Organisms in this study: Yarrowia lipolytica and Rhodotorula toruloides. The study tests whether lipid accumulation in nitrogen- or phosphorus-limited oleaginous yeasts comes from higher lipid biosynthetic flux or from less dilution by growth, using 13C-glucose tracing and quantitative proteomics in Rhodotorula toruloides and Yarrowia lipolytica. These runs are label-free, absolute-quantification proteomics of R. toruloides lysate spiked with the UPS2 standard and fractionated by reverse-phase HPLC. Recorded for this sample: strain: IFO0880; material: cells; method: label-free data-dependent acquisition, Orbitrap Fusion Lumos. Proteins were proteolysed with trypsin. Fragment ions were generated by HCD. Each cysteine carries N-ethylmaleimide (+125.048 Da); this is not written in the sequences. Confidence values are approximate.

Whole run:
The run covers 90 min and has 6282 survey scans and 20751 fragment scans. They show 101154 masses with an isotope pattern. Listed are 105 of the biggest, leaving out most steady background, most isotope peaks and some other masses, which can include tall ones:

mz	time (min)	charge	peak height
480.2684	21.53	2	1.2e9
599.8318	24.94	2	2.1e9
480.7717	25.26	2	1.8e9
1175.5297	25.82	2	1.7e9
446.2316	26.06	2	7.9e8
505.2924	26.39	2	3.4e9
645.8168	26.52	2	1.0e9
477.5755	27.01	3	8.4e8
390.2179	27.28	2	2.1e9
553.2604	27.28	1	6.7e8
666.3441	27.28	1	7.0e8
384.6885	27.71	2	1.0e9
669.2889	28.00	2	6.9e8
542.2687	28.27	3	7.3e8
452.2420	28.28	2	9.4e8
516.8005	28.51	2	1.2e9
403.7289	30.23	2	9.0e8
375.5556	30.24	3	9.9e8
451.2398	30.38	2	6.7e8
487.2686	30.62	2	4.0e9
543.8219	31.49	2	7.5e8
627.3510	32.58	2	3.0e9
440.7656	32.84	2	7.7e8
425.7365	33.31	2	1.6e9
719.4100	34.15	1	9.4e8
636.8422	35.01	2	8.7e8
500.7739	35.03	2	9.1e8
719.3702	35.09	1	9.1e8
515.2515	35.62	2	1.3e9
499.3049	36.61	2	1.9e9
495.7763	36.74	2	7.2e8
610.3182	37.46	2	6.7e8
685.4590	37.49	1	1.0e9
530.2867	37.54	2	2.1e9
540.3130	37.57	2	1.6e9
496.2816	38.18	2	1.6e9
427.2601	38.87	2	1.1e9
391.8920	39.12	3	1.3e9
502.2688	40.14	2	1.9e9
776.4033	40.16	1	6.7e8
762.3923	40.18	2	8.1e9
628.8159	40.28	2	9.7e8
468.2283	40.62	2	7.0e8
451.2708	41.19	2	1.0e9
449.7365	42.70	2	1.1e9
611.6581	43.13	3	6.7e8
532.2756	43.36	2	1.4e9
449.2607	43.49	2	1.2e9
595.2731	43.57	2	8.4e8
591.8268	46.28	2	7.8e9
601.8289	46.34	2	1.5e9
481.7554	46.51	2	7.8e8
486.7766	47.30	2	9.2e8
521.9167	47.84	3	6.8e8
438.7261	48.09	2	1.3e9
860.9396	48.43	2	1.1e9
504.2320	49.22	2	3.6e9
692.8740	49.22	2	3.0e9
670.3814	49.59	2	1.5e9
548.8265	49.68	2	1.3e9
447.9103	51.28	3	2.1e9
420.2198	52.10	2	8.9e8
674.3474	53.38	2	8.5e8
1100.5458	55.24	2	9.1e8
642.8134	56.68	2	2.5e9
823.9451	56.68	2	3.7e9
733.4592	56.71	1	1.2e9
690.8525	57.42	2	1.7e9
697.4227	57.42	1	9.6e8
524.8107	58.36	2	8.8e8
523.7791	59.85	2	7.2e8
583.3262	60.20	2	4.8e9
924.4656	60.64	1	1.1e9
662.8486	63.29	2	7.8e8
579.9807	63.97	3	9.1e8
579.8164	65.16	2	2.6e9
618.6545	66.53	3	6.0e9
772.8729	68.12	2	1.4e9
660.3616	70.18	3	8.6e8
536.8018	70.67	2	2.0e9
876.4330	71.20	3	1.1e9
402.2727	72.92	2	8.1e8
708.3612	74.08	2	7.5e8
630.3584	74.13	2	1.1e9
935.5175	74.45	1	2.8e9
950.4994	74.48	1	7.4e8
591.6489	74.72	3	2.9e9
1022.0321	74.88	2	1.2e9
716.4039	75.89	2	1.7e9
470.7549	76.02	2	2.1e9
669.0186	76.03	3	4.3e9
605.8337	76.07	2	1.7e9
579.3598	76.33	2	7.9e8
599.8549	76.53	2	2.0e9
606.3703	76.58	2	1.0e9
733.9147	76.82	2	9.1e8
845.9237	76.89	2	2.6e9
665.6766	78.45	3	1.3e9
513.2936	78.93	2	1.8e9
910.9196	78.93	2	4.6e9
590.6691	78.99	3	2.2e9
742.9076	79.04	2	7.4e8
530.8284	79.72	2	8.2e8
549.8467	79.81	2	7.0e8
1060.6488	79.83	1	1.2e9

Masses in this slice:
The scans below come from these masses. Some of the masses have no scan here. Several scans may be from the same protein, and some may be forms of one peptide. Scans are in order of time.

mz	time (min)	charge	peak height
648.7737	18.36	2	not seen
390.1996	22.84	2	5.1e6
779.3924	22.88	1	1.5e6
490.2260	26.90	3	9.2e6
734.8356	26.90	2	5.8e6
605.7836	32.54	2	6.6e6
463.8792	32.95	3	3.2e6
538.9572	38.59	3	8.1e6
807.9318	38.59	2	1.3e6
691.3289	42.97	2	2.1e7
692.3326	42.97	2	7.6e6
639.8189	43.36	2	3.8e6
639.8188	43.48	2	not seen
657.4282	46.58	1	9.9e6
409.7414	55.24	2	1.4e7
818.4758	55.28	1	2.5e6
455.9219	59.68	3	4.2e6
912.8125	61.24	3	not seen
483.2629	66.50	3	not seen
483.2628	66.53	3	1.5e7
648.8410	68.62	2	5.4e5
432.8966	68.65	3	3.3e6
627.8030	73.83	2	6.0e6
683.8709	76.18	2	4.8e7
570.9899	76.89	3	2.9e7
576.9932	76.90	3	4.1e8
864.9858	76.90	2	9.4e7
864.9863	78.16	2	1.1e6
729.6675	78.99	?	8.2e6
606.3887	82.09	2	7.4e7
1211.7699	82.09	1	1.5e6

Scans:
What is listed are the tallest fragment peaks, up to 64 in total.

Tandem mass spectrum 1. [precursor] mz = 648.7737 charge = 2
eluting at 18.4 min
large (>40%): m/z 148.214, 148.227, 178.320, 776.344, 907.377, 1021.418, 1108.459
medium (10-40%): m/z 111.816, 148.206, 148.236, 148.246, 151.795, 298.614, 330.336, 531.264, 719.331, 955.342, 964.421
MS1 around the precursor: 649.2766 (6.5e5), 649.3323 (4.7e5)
Candidate: TSSGGMGGMGGGGQR
How sure: secure, 99%
From: BY PROTMAP: gi|342319611|gb|EGU11558.1| Bromodomain-containing protein [Rhodotorula glutinis ATCC 204091] (FGENESH: predicted gene_6.93, A0A0K3CFN3)
Peaks accounted for: {"531.264": "y6", "719.331": "y8", "776.344": "y9", "907.377": "y10", "964.421": "y11", "1021.418": "y12", "1108.459": "y13"}

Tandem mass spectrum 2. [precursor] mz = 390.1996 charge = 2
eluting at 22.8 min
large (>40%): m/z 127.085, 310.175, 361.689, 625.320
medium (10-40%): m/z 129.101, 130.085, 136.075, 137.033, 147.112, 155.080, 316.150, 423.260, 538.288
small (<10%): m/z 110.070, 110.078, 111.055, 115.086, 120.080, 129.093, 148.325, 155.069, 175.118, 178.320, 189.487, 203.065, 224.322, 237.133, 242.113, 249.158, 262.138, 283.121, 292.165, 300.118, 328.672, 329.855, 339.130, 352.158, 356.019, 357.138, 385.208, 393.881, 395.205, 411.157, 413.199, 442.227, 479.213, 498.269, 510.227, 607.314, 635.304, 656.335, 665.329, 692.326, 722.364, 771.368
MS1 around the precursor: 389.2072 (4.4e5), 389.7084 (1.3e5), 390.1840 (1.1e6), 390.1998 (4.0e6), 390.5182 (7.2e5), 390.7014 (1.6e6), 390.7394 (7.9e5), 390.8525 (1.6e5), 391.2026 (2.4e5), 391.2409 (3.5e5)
Candidate: GPSDIYK
How sure: secure, 99%
From: BY PROTMAP: gi|647394422|emb|CDR35651.1| RHTO0S01e04082g1_1 [Rhodosporidium toruloides] (FGENESH: predicted gene_10.176, A0A0K3CKK7)
Peaks accounted for: {"147.112": "y1", "310.175": "y2", "423.260": "y3", "538.288": "y4", "625.320": "y5", "722.364": "y6", "361.689": "y6²⁺", "155.080": "b2", "242.113": "b3", "357.138": "b4", "129.101": "y1-H2O", "130.085": "y1-NH3", "292.165": "y2-H2O", "607.314": "y5-H2O", "339.130": "b4-H2O", "127.085": "a2", "203.065": "internal SD", "300.118": "internal PSD", "316.150": "internal SDI", "413.199": "internal PSDI", "479.213": "internal SDIY", "136.075": "imm(Y)"}

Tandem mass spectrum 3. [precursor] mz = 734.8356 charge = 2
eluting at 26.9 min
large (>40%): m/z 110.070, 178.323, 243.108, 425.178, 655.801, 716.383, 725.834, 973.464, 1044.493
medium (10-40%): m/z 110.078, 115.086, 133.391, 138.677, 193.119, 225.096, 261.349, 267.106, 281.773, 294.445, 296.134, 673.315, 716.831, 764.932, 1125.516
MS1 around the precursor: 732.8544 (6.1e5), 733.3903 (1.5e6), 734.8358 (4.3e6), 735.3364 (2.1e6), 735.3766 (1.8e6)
Candidate: ASHEANSVSELTHS
How sure: secure, 99%
From: Tubulin alpha chain (FGENESH: predicted gene_11.138, A0A0K3CRK8)
Peaks accounted for: {"243.108": "y2", "673.315": "y6", "973.464": "y9", "1044.493": "y10", "655.801": "y12²⁺", "296.134": "b3", "425.178": "b4", "1125.516": "b11", "225.096": "y2-H2O", "725.834": "precursor-H2O²⁺", "110.070": "imm(H)"}

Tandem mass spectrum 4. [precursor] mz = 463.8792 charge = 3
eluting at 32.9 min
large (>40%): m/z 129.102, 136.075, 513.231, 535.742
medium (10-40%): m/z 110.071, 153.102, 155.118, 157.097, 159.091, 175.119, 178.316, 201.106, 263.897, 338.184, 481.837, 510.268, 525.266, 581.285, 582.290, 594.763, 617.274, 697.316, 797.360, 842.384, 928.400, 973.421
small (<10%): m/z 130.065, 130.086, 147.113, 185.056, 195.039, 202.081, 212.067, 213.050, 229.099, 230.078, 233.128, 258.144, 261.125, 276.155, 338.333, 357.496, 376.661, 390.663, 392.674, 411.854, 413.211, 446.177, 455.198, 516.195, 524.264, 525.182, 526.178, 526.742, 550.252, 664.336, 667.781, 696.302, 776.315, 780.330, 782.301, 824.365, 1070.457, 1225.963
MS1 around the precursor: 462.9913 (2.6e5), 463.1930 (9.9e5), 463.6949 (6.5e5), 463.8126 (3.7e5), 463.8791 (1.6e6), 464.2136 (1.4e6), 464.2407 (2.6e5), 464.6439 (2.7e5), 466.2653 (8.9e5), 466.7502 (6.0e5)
Candidate: unknown

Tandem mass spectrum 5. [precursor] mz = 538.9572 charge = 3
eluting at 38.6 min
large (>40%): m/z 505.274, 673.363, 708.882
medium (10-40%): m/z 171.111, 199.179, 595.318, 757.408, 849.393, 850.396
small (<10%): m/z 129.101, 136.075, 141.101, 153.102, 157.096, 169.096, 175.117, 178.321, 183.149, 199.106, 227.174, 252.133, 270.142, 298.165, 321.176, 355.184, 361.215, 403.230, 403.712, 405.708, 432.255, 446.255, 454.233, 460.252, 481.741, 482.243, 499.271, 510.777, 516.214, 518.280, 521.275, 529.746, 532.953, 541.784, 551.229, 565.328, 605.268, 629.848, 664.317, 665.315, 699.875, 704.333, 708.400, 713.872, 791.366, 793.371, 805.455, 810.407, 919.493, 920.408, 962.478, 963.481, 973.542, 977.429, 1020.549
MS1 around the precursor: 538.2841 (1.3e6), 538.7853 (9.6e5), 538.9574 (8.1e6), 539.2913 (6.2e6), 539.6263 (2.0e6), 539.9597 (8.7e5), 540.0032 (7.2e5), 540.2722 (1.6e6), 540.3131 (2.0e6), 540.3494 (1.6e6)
Candidate: TPASERPAPLYASVR
How sure: secure, 99%
From: Proteophosphoglycan ppg4 (FGENESH: predicted gene_5.433, A0A0K3CEN6)
Peaks accounted for: {"175.117": "y1", "361.215": "y3", "432.255": "y4", "595.318": "y5", "298.165": "y5²⁺", "708.400": "y6", "805.455": "y7", "403.230": "y7²⁺", "973.542": "y9", "565.328": "y10²⁺", "629.848": "y11²⁺", "673.363": "y12²⁺", "708.882": "y13²⁺", "757.408": "y14²⁺", "505.274": "y14³⁺", "199.106": "b2", "270.142": "b3", "810.407": "b8", "405.708": "b8²⁺", "454.233": "b9²⁺", "1020.549": "b10", "510.777": "b10²⁺", "699.875": "y13-H2O²⁺", "252.133": "b3-H2O", "793.371": "b8-NH3", "171.111": "a2", "532.953": "precursor-H2O³⁺", "141.101": "internal PA-CO", "169.096": "internal PA", "136.075": "imm(Y)"}
Likely co-fragmented peptide: ILGQLDDSSK/2 at m/z 538.28, with b2 227.174, y3 321.176, y5 551.229, y6 664.317, y8 849.393, y9 962.478

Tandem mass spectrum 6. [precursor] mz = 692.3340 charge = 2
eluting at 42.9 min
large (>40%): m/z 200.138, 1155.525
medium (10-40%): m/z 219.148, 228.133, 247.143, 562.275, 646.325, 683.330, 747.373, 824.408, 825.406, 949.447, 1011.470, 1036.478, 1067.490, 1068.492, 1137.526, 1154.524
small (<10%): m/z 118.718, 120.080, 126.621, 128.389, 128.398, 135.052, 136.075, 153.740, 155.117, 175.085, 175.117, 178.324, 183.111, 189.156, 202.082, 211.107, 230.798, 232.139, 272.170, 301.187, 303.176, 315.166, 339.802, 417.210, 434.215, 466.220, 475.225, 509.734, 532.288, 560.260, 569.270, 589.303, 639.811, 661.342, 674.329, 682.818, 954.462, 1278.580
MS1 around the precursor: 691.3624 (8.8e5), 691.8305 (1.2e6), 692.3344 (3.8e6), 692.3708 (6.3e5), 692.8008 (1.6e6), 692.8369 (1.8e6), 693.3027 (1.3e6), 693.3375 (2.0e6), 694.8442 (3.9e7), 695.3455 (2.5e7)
Candidate: NLSGGEYVQMAGR with an M+2 precursor
How sure: secure, 99%
From: BY PROTMAP: gi|647394422|emb|CDR35651.1| RHTO0S01e04082g1_1 [Rhodosporidium toruloides] (FGENESH: predicted gene_10.176, A0A0K3CKK7)
Peaks accounted for: {"175.117": "y1", "232.139": "y2", "303.176": "y3", "434.215": "y4", "562.275": "y5", "661.342": "y6", "824.408": "y7", "1067.490": "y10", "1154.524": "y11", "228.133": "b2", "315.166": "b3", "211.107": "b2-NH3", "200.138": "a2", "682.818": "precursor-NH3²⁺", "202.082": "internal SGG", "136.075": "imm(Y)", "825.406": "y7 isotope", "1068.492": "y10 isotope", "1155.525": "y11 isotope"}

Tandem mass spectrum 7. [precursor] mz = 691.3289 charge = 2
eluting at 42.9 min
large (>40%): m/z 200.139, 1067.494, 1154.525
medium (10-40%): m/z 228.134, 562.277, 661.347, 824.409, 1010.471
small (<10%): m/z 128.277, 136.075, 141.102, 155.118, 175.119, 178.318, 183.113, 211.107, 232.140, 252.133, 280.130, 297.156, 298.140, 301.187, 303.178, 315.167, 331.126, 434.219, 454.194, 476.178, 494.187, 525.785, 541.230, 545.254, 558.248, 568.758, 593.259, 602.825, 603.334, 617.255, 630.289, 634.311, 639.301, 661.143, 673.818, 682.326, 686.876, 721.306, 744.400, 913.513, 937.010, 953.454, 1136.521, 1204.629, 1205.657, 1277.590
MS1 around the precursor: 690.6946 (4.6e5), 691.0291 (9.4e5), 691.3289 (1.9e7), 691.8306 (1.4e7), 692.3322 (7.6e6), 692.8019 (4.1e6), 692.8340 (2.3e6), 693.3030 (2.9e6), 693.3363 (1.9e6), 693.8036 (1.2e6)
Candidate: NLSGGEYVQMAGR
How sure: secure, 99%
From: BY PROTMAP: gi|647394422|emb|CDR35651.1| RHTO0S01e04082g1_1 [Rhodosporidium toruloides] (FGENESH: predicted gene_10.176, A0A0K3CKK7)
Peaks accounted for: {"175.119": "y1", "232.140": "y2", "303.178": "y3", "434.219": "y4", "562.277": "y5", "661.347": "y6", "824.409": "y7", "953.454": "y8", "1010.471": "y9", "1067.494": "y10", "1154.525": "y11", "634.311": "y12²⁺", "228.134": "b2", "315.167": "b3", "558.248": "b6", "545.254": "y5-NH3", "1136.521": "y11-H2O", "568.758": "y11-H2O²⁺", "211.107": "b2-NH3", "297.156": "b3-H2O", "298.140": "b3-NH3", "541.230": "b6-NH3", "200.139": "a2", "682.326": "precursor-H2O²⁺", "331.126": "internal SGGE", "136.075": "imm(Y)"}

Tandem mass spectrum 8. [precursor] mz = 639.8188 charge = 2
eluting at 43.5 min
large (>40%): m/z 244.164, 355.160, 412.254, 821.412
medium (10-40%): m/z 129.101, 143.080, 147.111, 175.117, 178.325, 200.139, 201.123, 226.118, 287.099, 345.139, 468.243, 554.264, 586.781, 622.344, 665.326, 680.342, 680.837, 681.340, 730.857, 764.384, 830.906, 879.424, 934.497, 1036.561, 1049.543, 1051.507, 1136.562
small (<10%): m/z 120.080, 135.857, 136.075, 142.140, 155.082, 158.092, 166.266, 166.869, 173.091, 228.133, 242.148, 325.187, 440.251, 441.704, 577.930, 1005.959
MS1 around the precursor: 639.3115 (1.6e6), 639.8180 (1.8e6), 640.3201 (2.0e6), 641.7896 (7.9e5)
Candidate: AASDIGVTSSGWK
How sure: secure, 99%
From: Uncharacterized protein (AAT19DRAFT_16842, A0A2T0A4H2)
Peaks accounted for: {"147.111": "y1", "665.326": "y6", "764.384": "y7", "821.412": "y8", "934.497": "y9", "1049.543": "y10", "1136.562": "y11", "143.080": "b2", "345.139": "b4", "129.101": "y1-H2O"}

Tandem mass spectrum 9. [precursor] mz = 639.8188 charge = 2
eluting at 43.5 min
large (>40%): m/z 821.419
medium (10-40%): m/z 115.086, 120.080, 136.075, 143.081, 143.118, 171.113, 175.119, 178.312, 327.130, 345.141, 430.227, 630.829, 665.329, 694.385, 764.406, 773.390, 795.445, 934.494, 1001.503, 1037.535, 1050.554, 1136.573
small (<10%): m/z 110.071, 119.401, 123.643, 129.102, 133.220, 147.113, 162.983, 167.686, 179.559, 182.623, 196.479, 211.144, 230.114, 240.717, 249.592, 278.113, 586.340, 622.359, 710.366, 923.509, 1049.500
Same precursor as scan 8 and at about the same time. Shared peaks include that scan's b2, b4, y1, y6, y8, y9 and y11.
Candidate: AASDIGVTSSGWK
How sure: secure, 99%
From: Uncharacterized protein (AAT19DRAFT_16842, A0A2T0A4H2)
Peaks accounted for: {"147.113": "y1", "665.329": "y6", "764.406": "y7", "821.419": "y8", "934.494": "y9", "1136.573": "y11", "143.081": "b2", "230.114": "b3", "345.141": "b4", "129.102": "y1-H2O", "327.130": "b4-H2O", "115.086": "a2", "143.118": "internal IG-CO", "171.113": "internal IG"}

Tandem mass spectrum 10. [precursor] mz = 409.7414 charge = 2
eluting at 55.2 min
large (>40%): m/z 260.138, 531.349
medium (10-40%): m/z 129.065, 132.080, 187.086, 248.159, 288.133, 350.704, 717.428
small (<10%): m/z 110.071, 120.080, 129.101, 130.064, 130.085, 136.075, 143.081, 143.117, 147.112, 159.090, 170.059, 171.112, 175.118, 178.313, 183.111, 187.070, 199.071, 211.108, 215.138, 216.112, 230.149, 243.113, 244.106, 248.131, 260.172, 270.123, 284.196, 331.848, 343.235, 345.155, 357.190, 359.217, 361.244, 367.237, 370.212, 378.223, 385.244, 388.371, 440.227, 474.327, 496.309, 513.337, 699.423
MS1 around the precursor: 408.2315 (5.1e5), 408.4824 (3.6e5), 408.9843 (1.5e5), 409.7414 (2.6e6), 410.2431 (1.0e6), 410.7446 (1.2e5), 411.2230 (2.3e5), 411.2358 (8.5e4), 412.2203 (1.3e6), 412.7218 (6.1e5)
Candidate: TWGLLTK
How sure: secure, 99%
From: BY PROTMAP: gi|342319758|gb|EGU11705.1| putative Importin-alpha export receptor [Rhodotorula glutinis ATCC 204091] (FGENESH: predicted gene_6.484, A0A0K3CKF9)
Peaks accounted for: {"147.112": "y1", "248.159": "y2", "361.244": "y3", "474.327": "y4", "531.349": "y5", "717.428": "y6", "359.217": "y6²⁺", "288.133": "b2", "345.155": "b3", "129.101": "y1-H2O", "130.085": "y1-NH3", "230.149": "y2-H2O", "343.235": "y3-H2O", "513.337": "y5-H2O", "699.423": "y6-H2O", "350.704": "y6-NH3²⁺", "270.123": "b2-H2O", "440.227": "b4-H2O", "260.138": "a2", "143.117": "internal GL-CO", "171.112": "internal GL", "215.138": "internal LT", "216.112": "internal WG-CO", "244.106": "internal WG", "284.196": "internal GLL", "357.190": "internal WGL", "385.244": "internal GLLT", "159.090": "imm(W)"}

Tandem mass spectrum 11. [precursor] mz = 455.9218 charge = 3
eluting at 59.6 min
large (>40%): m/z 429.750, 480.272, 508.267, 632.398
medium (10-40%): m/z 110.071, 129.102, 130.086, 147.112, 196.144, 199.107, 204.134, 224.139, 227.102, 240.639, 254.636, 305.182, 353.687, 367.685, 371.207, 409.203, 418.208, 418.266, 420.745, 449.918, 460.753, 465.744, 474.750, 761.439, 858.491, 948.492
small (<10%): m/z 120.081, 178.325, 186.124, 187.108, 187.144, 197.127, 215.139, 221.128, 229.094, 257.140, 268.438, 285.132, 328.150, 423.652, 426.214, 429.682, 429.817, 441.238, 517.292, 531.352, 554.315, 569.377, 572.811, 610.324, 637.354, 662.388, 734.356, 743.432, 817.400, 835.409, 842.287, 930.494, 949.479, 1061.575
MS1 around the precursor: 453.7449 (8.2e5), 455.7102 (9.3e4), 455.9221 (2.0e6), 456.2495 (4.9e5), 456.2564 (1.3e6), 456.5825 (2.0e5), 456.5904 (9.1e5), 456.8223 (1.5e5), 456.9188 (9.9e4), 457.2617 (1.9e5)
Candidate: none found

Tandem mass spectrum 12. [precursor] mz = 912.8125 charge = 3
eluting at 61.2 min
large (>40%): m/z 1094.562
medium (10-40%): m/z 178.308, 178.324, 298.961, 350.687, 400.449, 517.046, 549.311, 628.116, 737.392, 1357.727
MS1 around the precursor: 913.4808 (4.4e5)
Candidate: HQVALPPNYPYVPISSHVPPAEPAR
How sure: uncertain, 60%
From: BY PROTMAP: gi|647394422|emb|CDR35651.1| RHTO0S01e04082g1_1 [Rhodosporidium toruloides] (FGENESH: predicted gene_10.176, A0A0K3CKK7), if the peptide is right
Peaks accounted for: {"737.392": "y7", "1357.727": "y13", "1094.562": "y20²⁺", "549.311": "b5"}

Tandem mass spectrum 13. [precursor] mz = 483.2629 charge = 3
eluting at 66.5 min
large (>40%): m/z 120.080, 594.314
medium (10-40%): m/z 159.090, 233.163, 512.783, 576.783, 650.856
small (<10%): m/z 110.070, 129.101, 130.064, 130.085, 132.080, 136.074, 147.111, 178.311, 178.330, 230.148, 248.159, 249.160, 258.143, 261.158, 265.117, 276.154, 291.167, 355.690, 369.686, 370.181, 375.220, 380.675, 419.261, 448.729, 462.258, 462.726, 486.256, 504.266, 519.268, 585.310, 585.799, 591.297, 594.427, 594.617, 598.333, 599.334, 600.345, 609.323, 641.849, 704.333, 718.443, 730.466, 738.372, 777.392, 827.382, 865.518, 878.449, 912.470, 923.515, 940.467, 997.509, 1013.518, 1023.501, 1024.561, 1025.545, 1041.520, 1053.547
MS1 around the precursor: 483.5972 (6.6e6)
Candidate: FLYTFRMQLTK
How sure: secure, 99%
From: BY PROTMAP: gi|342319758|gb|EGU11705.1| putative Importin-alpha export receptor [Rhodotorula glutinis ATCC 204091] (FGENESH: predicted gene_6.484, A0A0K3CKF9)
Peaks accounted for: {"147.111": "y1", "248.159": "y2", "923.515": "y7", "462.258": "y7²⁺", "1024.561": "y8", "512.783": "y8²⁺", "594.314": "y9²⁺", "650.856": "y10²⁺", "261.158": "b2", "129.101": "y1-H2O", "130.085": "y1-NH3", "230.148": "y2-H2O", "504.266": "y8-NH3²⁺", "585.310": "y9-H2O²⁺", "585.799": "y9-NH3²⁺", "641.849": "y10-H2O²⁺", "233.163": "a2", "265.117": "internal YT", "120.080": "imm(F)", "136.074": "imm(Y)"}

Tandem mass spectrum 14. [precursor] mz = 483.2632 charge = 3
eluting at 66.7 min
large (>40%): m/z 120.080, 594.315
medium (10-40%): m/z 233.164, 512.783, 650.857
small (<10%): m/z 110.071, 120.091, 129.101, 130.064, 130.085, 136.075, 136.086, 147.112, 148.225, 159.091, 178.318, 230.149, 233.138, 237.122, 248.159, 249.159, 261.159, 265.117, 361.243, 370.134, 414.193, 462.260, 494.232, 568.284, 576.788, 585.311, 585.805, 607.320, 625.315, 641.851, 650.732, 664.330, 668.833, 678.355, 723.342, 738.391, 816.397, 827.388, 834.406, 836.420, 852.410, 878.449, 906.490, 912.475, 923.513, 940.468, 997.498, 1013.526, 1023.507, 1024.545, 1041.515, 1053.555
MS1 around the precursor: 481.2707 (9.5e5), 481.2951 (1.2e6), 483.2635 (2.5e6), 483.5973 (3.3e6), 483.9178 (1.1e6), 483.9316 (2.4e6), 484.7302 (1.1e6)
The same precursor as scan 13 and at about the same time. Shared peaks include that scan's b2, y1, y2, y7, y7²⁺, y8²⁺, y9²⁺ and y10²⁺.
Candidate: FLYTFRMQLTK
How sure: secure, 99%
From: BY PROTMAP: gi|342319758|gb|EGU11705.1| putative Importin-alpha export receptor [Rhodotorula glutinis ATCC 204091] (FGENESH: predicted gene_6.484, A0A0K3CKF9)
Peaks accounted for: {"147.112": "y1", "248.159": "y2", "361.243": "y3", "923.513": "y7", "462.260": "y7²⁺", "512.783": "y8²⁺", "594.315": "y9²⁺", "650.857": "y10²⁺", "261.159": "b2", "129.101": "y1-H2O", "130.085": "y1-NH3", "230.149": "y2-H2O", "906.490": "y7-NH3", "585.311": "y9-H2O²⁺", "585.805": "y9-NH3²⁺", "641.851": "y10-H2O²⁺", "233.164": "a2", "237.122": "internal YT-CO", "265.117": "internal YT", "568.284": "internal YTFR", "120.080": "imm(F)", "136.075": "imm(Y)"}

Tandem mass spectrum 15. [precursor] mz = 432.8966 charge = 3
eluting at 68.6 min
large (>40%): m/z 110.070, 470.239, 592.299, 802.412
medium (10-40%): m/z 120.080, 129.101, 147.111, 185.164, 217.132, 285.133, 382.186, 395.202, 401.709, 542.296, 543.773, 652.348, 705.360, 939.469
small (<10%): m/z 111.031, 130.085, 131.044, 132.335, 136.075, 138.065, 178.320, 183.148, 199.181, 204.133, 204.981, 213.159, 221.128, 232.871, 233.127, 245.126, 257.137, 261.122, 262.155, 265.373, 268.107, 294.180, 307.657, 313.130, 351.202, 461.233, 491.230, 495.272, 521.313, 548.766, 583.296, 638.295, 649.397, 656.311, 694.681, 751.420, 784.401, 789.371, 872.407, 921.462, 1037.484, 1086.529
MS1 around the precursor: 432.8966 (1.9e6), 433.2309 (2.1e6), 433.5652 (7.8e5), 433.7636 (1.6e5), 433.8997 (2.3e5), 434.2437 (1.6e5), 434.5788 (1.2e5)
Candidate: LPFHPYFTFK
How sure: secure, 99%
From: Cytochrome b (cytb, A0A140D4K8)
Peaks accounted for: {"147.111": "y1", "294.180": "y2", "542.296": "y4", "705.360": "y5", "802.412": "y6", "401.709": "y6²⁺", "939.469": "y7", "470.239": "y7²⁺", "1086.529": "y8", "543.773": "y8²⁺", "592.299": "y9²⁺", "395.202": "y9³⁺", "495.272": "b4", "129.101": "y1-H2O", "130.085": "y1-NH3", "784.401": "y6-H2O", "921.462": "y7-H2O", "461.233": "y7-H2O²⁺", "583.296": "y9-H2O²⁺", "183.148": "a2", "217.132": "internal PF-CO", "233.127": "internal PY-CO", "245.126": "internal PF", "257.137": "internal FH-CO", "261.122": "internal PY", "285.133": "internal FH", "382.186": "internal PFH", "656.311": "internal PYFTF", "789.371": "internal PFHPYF", "110.070": "imm(H)", "120.080": "imm(F)", "136.075": "imm(Y)"}

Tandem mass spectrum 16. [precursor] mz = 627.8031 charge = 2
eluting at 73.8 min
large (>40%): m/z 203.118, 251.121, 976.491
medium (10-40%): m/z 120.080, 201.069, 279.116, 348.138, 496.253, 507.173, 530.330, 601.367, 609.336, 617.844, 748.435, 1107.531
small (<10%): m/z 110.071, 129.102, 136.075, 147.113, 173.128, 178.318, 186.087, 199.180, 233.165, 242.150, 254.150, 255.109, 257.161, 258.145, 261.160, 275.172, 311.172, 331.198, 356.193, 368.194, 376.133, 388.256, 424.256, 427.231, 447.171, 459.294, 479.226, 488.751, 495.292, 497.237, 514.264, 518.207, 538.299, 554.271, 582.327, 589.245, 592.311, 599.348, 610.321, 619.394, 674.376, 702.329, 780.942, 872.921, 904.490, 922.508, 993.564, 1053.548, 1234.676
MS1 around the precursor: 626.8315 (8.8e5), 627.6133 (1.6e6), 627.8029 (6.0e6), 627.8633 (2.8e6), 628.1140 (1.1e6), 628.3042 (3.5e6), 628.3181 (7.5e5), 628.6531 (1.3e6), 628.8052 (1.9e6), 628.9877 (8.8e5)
Candidate: FMCFAAAIQK
How sure: secure, 99%
From: BY PROTMAP: gi|342319758|gb|EGU11705.1| putative Importin-alpha export receptor [Rhodotorula glutinis ATCC 204091] (FGENESH: predicted gene_6.484, A0A0K3CKF9)
Peaks accounted for: {"147.113": "y1", "275.172": "y2", "388.256": "y3", "459.294": "y4", "530.330": "y5", "601.367": "y6", "748.435": "y7", "976.491": "y8", "488.751": "y8²⁺", "1107.531": "y9", "554.271": "y9²⁺", "279.116": "b2", "507.173": "b3", "129.102": "y1-H2O", "257.161": "y2-H2O", "258.145": "y2-NH3", "251.121": "a2", "242.150": "internal IQ", "348.138": "internal CF-CO", "376.133": "internal CF", "447.171": "internal CFA", "518.207": "internal CFAA", "120.080": "imm(F)"}

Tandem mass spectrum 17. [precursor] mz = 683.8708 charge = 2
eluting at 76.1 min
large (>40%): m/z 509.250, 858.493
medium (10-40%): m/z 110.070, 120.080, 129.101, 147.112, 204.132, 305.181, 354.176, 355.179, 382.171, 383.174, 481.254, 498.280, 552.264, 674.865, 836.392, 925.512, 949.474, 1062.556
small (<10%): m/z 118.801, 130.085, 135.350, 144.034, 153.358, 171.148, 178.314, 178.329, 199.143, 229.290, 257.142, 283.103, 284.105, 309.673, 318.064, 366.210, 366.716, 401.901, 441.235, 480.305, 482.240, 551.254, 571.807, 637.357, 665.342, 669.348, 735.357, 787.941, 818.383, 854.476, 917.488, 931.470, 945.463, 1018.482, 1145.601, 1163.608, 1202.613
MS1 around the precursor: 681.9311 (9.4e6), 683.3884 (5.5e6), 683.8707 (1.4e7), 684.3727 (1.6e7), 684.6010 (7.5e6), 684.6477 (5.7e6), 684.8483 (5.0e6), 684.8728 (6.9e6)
Candidate: [Gln->pyro-Glu]-QLFHPETLITGK
How sure: secure, 99%
From: Tubulin alpha chain (FGENESH: predicted gene_11.138, A0A0K3CRK8)
Peaks accounted for: {"147.112": "y1", "204.132": "y2", "305.181": "y3", "858.493": "y8", "498.280": "y9²⁺", "571.807": "y10²⁺", "509.250": "b4", "836.392": "b7", "949.474": "b8", "1062.556": "b9", "1163.608": "b10", "129.101": "y1-H2O", "130.085": "y1-NH3", "354.176": "b3-H2O", "818.383": "b7-H2O", "931.470": "b8-H2O", "1145.601": "b10-H2O", "1202.613": "b11-H2O", "481.254": "a4", "674.865": "precursor-H2O²⁺", "441.235": "internal PETL", "110.070": "imm(H)", "120.080": "imm(F)"}

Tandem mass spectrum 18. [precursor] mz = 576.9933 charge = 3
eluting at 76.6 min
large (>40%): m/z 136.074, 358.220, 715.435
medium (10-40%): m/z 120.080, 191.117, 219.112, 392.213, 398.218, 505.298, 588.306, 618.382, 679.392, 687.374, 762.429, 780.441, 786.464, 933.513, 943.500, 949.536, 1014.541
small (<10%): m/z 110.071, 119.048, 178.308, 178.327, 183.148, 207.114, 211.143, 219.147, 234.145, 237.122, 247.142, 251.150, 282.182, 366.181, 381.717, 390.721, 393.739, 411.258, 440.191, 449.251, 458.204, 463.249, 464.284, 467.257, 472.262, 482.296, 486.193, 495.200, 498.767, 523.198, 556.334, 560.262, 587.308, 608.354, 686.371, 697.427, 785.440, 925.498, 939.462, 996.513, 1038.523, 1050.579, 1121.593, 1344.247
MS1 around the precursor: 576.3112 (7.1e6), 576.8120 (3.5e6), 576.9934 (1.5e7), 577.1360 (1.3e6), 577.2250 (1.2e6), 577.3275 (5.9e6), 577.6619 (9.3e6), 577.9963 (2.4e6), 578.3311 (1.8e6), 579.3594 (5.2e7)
Candidate: IHFPLATYAPIISASK
How sure: secure, 99%
From: Tubulin alpha chain (FGENESH: predicted gene_11.138, A0A0K3CRK8)
Peaks accounted for: {"234.145": "y2", "392.213": "y4", "505.298": "y5", "618.382": "y6", "715.435": "y7", "358.220": "y7²⁺", "786.464": "y8", "393.739": "y8²⁺", "949.536": "y9", "1050.579": "y10", "251.150": "b2", "398.218": "b3", "608.354": "b5", "679.392": "b6", "780.441": "b7", "390.721": "b7²⁺", "943.500": "b8", "1014.541": "b9", "697.427": "y7-H2O", "762.429": "b7-H2O", "381.717": "b7-H2O²⁺", "925.498": "b8-H2O", "463.249": "b8-H2O²⁺", "498.767": "b9-H2O²⁺", "183.148": "internal PL-CO", "211.143": "internal PL", "282.182": "internal PLA", "411.258": "internal PIIS", "482.296": "internal PIISA", "110.071": "imm(H)", "120.080": "imm(F)", "136.074": "imm(Y)"}

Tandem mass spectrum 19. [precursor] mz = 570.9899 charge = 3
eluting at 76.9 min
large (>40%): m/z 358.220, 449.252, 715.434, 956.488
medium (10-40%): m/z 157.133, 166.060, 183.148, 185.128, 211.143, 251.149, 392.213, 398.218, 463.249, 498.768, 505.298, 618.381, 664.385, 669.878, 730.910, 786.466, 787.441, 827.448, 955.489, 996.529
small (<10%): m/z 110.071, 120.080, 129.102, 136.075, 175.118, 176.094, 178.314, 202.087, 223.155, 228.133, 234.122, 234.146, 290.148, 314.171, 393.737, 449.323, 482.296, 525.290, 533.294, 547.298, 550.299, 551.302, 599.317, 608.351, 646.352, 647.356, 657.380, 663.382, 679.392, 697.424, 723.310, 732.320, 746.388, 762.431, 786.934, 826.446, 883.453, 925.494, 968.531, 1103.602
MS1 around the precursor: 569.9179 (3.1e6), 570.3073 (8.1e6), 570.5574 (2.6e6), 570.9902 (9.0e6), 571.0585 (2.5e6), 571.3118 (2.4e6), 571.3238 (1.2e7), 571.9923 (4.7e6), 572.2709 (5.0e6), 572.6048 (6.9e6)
Compared with scan 18, the neutral mass is about 18.01 Da lighter. Recurring here: scan 18's y2, y4, y5, y6, y7, y7²⁺, y8 and y8²⁺. Shifted by that mass: that scan's b7 to 762.431, b8 to 925.494, b9 to 996.529.
Candidate: IHFPLAT[Dehydrated]YAPIISASK
How sure: probable, 90%
From: Tubulin alpha chain (FGENESH: predicted gene_11.138, A0A0K3CRK8)
Peaks accounted for: {"234.146": "y2", "392.213": "y4", "505.298": "y5", "618.381": "y6", "715.434": "y7", "358.220": "y7²⁺", "786.466": "y8", "393.737": "y8²⁺", "1103.602": "y11", "657.380": "y13²⁺", "730.910": "y14²⁺", "533.294": "y15³⁺", "251.149": "b2", "398.218": "b3", "608.351": "b5", "679.392": "b6", "762.431": "b7", "925.494": "b8", "463.249": "b8²⁺", "996.529": "b9", "498.768": "b9²⁺", "547.298": "b10²⁺", "129.102": "y1-H2O", "697.424": "y7-H2O", "223.155": "a2", "968.531": "a9", "157.133": "internal LA-CO", "183.148": "internal PL-CO", "185.128": "internal LA", "211.143": "internal PL", "482.296": "internal PIISA", "599.317": "internal PLAT[Dehydrated]YA", "110.071": "imm(H)", "120.080": "imm(F)", "136.075": "imm(Y)"}

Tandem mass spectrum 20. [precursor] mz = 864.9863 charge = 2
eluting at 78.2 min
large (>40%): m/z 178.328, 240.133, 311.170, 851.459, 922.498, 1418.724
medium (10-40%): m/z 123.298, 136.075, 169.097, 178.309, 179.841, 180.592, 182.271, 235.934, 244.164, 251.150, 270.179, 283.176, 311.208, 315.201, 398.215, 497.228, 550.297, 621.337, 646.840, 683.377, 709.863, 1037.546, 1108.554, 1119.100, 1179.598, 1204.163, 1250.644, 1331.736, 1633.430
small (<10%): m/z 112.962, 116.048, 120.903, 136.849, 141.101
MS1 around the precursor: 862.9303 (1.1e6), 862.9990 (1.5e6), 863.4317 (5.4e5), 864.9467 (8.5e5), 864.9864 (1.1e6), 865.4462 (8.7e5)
Candidate: IHFPLATYAPIISASK
How sure: uncertain, 60%
From: Tubulin alpha chain (FGENESH: predicted gene_11.138, A0A0K3CRK8), if the peptide is right
Peaks accounted for: {"1331.736": "y13", "251.150": "b2", "398.215": "b3", "136.075": "imm(Y)"}

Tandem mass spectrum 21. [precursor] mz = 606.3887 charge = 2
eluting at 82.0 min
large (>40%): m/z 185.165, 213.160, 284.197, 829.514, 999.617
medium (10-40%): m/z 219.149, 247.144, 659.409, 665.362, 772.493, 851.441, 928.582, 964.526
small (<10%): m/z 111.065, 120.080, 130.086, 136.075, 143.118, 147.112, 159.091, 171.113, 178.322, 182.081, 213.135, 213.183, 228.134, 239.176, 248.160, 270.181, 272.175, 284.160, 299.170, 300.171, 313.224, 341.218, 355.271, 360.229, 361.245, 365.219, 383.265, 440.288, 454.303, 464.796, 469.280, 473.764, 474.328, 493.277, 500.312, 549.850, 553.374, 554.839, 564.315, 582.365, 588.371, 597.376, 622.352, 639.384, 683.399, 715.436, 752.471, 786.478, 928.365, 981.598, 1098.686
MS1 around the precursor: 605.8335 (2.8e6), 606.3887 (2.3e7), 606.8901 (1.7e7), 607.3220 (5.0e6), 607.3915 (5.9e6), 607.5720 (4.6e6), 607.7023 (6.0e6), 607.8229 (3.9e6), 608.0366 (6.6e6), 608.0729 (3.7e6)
Candidate: LVAVGLANLLTK
How sure: secure, 99%
From: BY PROTMAP: gi|342319758|gb|EGU11705.1| putative Importin-alpha export receptor [Rhodotorula glutinis ATCC 204091] (FGENESH: predicted gene_6.484, A0A0K3CKF9)
Peaks accounted for: {"147.112": "y1", "248.160": "y2", "361.245": "y3", "474.328": "y4", "588.371": "y5", "659.409": "y6", "772.493": "y7", "829.514": "y8", "928.582": "y9", "464.796": "y9²⁺", "999.617": "y10", "500.312": "y10²⁺", "1098.686": "y11", "549.850": "y11²⁺", "213.160": "b2", "284.197": "b3", "383.265": "b4", "440.288": "b5", "553.374": "b6", "130.086": "y1-NH3", "185.165": "a2", "355.271": "a4", "143.118": "internal VA-CO", "171.113": "internal VA", "228.134": "internal NL", "270.181": "internal VAV", "299.170": "internal LAN", "341.218": "internal NLL"}
Likely co-fragmented peptide: FVIWTAGAFAK/2 at m/z 605.83, with b2 247.144, b3 360.229, y3 365.219, y5 493.277, y6 564.315, y7 665.362, y8 851.441, y9 964.526

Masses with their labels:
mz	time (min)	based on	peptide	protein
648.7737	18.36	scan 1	TSSGGMGGMGGGGQR	BY PROTMAP: gi|342319611|gb|EGU11558.1| Bromodomain-containing protein [Rhodotorula glutinis ATCC 204091] (A0A0K3CFN3)
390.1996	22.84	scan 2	GPSDIYK	BY PROTMAP: gi|647394422|emb|CDR35651.1| RHTO0S01e04082g1_1 [Rhodosporidium toruloides] (A0A0K3CKK7)
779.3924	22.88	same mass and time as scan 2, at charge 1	GPSDIYK	BY PROTMAP: gi|647394422|emb|CDR35651.1| RHTO0S01e04082g1_1 [Rhodosporidium toruloides] (A0A0K3CKK7)
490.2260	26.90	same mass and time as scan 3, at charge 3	ASHEANSVSELTHS	Tubulin alpha chain (A0A0K3CRK8)
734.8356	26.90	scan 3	ASHEANSVSELTHS	Tubulin alpha chain (A0A0K3CRK8)
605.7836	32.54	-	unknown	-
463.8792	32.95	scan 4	unknown	-
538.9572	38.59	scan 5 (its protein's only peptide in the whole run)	TPASERPAPLYASVR	Proteophosphoglycan ppg4 (A0A0K3CEN6) (rests on one peptide)
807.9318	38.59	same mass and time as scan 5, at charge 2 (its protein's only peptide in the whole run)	TPASERPAPLYASVR	Proteophosphoglycan ppg4 (A0A0K3CEN6) (rests on one peptide)
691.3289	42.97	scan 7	NLSGGEYVQMAGR	BY PROTMAP: gi|647394422|emb|CDR35651.1| RHTO0S01e04082g1_1 [Rhodosporidium toruloides] (A0A0K3CKK7)
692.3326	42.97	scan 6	NLSGGEYVQMAGR with an M+2 precursor	BY PROTMAP: gi|647394422|emb|CDR35651.1| RHTO0S01e04082g1_1 [Rhodosporidium toruloides] (A0A0K3CKK7)
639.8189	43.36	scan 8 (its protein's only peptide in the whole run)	AASDIGVTSSGWK	Uncharacterized protein (A0A2T0A4H2) (rests on one peptide)
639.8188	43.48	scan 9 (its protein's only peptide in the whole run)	AASDIGVTSSGWK	Uncharacterized protein (A0A2T0A4H2) (rests on one peptide)
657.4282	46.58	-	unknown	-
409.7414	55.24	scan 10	TWGLLTK	BY PROTMAP: gi|342319758|gb|EGU11705.1| putative Importin-alpha export receptor [Rhodotorula glutinis ATCC 204091] (A0A0K3CKF9)
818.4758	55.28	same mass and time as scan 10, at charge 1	TWGLLTK	BY PROTMAP: gi|342319758|gb|EGU11705.1| putative Importin-alpha export receptor [Rhodotorula glutinis ATCC 204091] (A0A0K3CKF9)
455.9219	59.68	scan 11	unknown	-
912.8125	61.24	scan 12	HQVALPPNYPYVPISSHVPPAEPAR (uncertain)	BY PROTMAP: gi|647394422|emb|CDR35651.1| RHTO0S01e04082g1_1 [Rhodosporidium toruloides] (A0A0K3CKK7), if the peptide is right
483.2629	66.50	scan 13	FLYTFRMQLTK	BY PROTMAP: gi|342319758|gb|EGU11705.1| putative Importin-alpha export receptor [Rhodotorula glutinis ATCC 204091] (A0A0K3CKF9)
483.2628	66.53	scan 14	FLYTFRMQLTK	BY PROTMAP: gi|342319758|gb|EGU11705.1| putative Importin-alpha export receptor [Rhodotorula glutinis ATCC 204091] (A0A0K3CKF9)
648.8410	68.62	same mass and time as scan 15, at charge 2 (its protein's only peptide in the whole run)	LPFHPYFTFK	cytb (rests on one peptide)
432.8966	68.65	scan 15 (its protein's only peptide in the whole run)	LPFHPYFTFK	cytb (rests on one peptide)
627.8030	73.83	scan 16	FMCFAAAIQK	BY PROTMAP: gi|342319758|gb|EGU11705.1| putative Importin-alpha export receptor [Rhodotorula glutinis ATCC 204091] (A0A0K3CKF9)
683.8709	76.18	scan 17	[Gln->pyro-Glu]-QLFHPETLITGK	Tubulin alpha chain (A0A0K3CRK8)
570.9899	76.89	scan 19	IHFPLAT[Dehydrated]YAPIISASK	Tubulin alpha chain (A0A0K3CRK8)
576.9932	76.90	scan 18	IHFPLATYAPIISASK	Tubulin alpha chain (A0A0K3CRK8)
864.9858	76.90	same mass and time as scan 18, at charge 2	IHFPLATYAPIISASK	Tubulin alpha chain (A0A0K3CRK8)
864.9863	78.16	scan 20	IHFPLATYAPIISASK (uncertain)	Tubulin alpha chain (A0A0K3CRK8), if the peptide is right
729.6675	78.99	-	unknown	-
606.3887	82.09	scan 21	LVAVGLANLLTK	BY PROTMAP: gi|342319758|gb|EGU11705.1| putative Importin-alpha export receptor [Rhodotorula glutinis ATCC 204091] (A0A0K3CKF9)
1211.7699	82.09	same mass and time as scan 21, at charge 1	LVAVGLANLLTK	BY PROTMAP: gi|342319758|gb|EGU11705.1| putative Importin-alpha export receptor [Rhodotorula glutinis ATCC 204091] (A0A0K3CKF9)

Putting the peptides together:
- Scans 2, 6 and 7: 2 peptides of BY PROTMAP: gi|647394422|emb|CDR35651.1| RHTO0S01e04082g1_1 [Rhodosporidium toruloides] (FGENESH: predicted gene_10.176, A0A0K3CKK7). These scans cover residues 402-408 and 543-555 of its 1089 residues. Scan 12 may belong here too.
- Scans 3, 17, 18 and 19: 3 peptides of Tubulin alpha chain (FGENESH: predicted gene_11.138, A0A0K3CRK8). These scans cover residues 86-97 and 266-295 of its 448 residues. Scan 20 may belong here too.
- Scans 10, 13, 14, 16 and 21: 4 peptides of BY PROTMAP: gi|342319758|gb|EGU11705.1| putative Importin-alpha export receptor [Rhodotorula glutinis ATCC 204091] (FGENESH: predicted gene_6.484, A0A0K3CKF9). These scans cover residues 338-344, 528-538, 838-847 and 890-901 of its 1023 residues.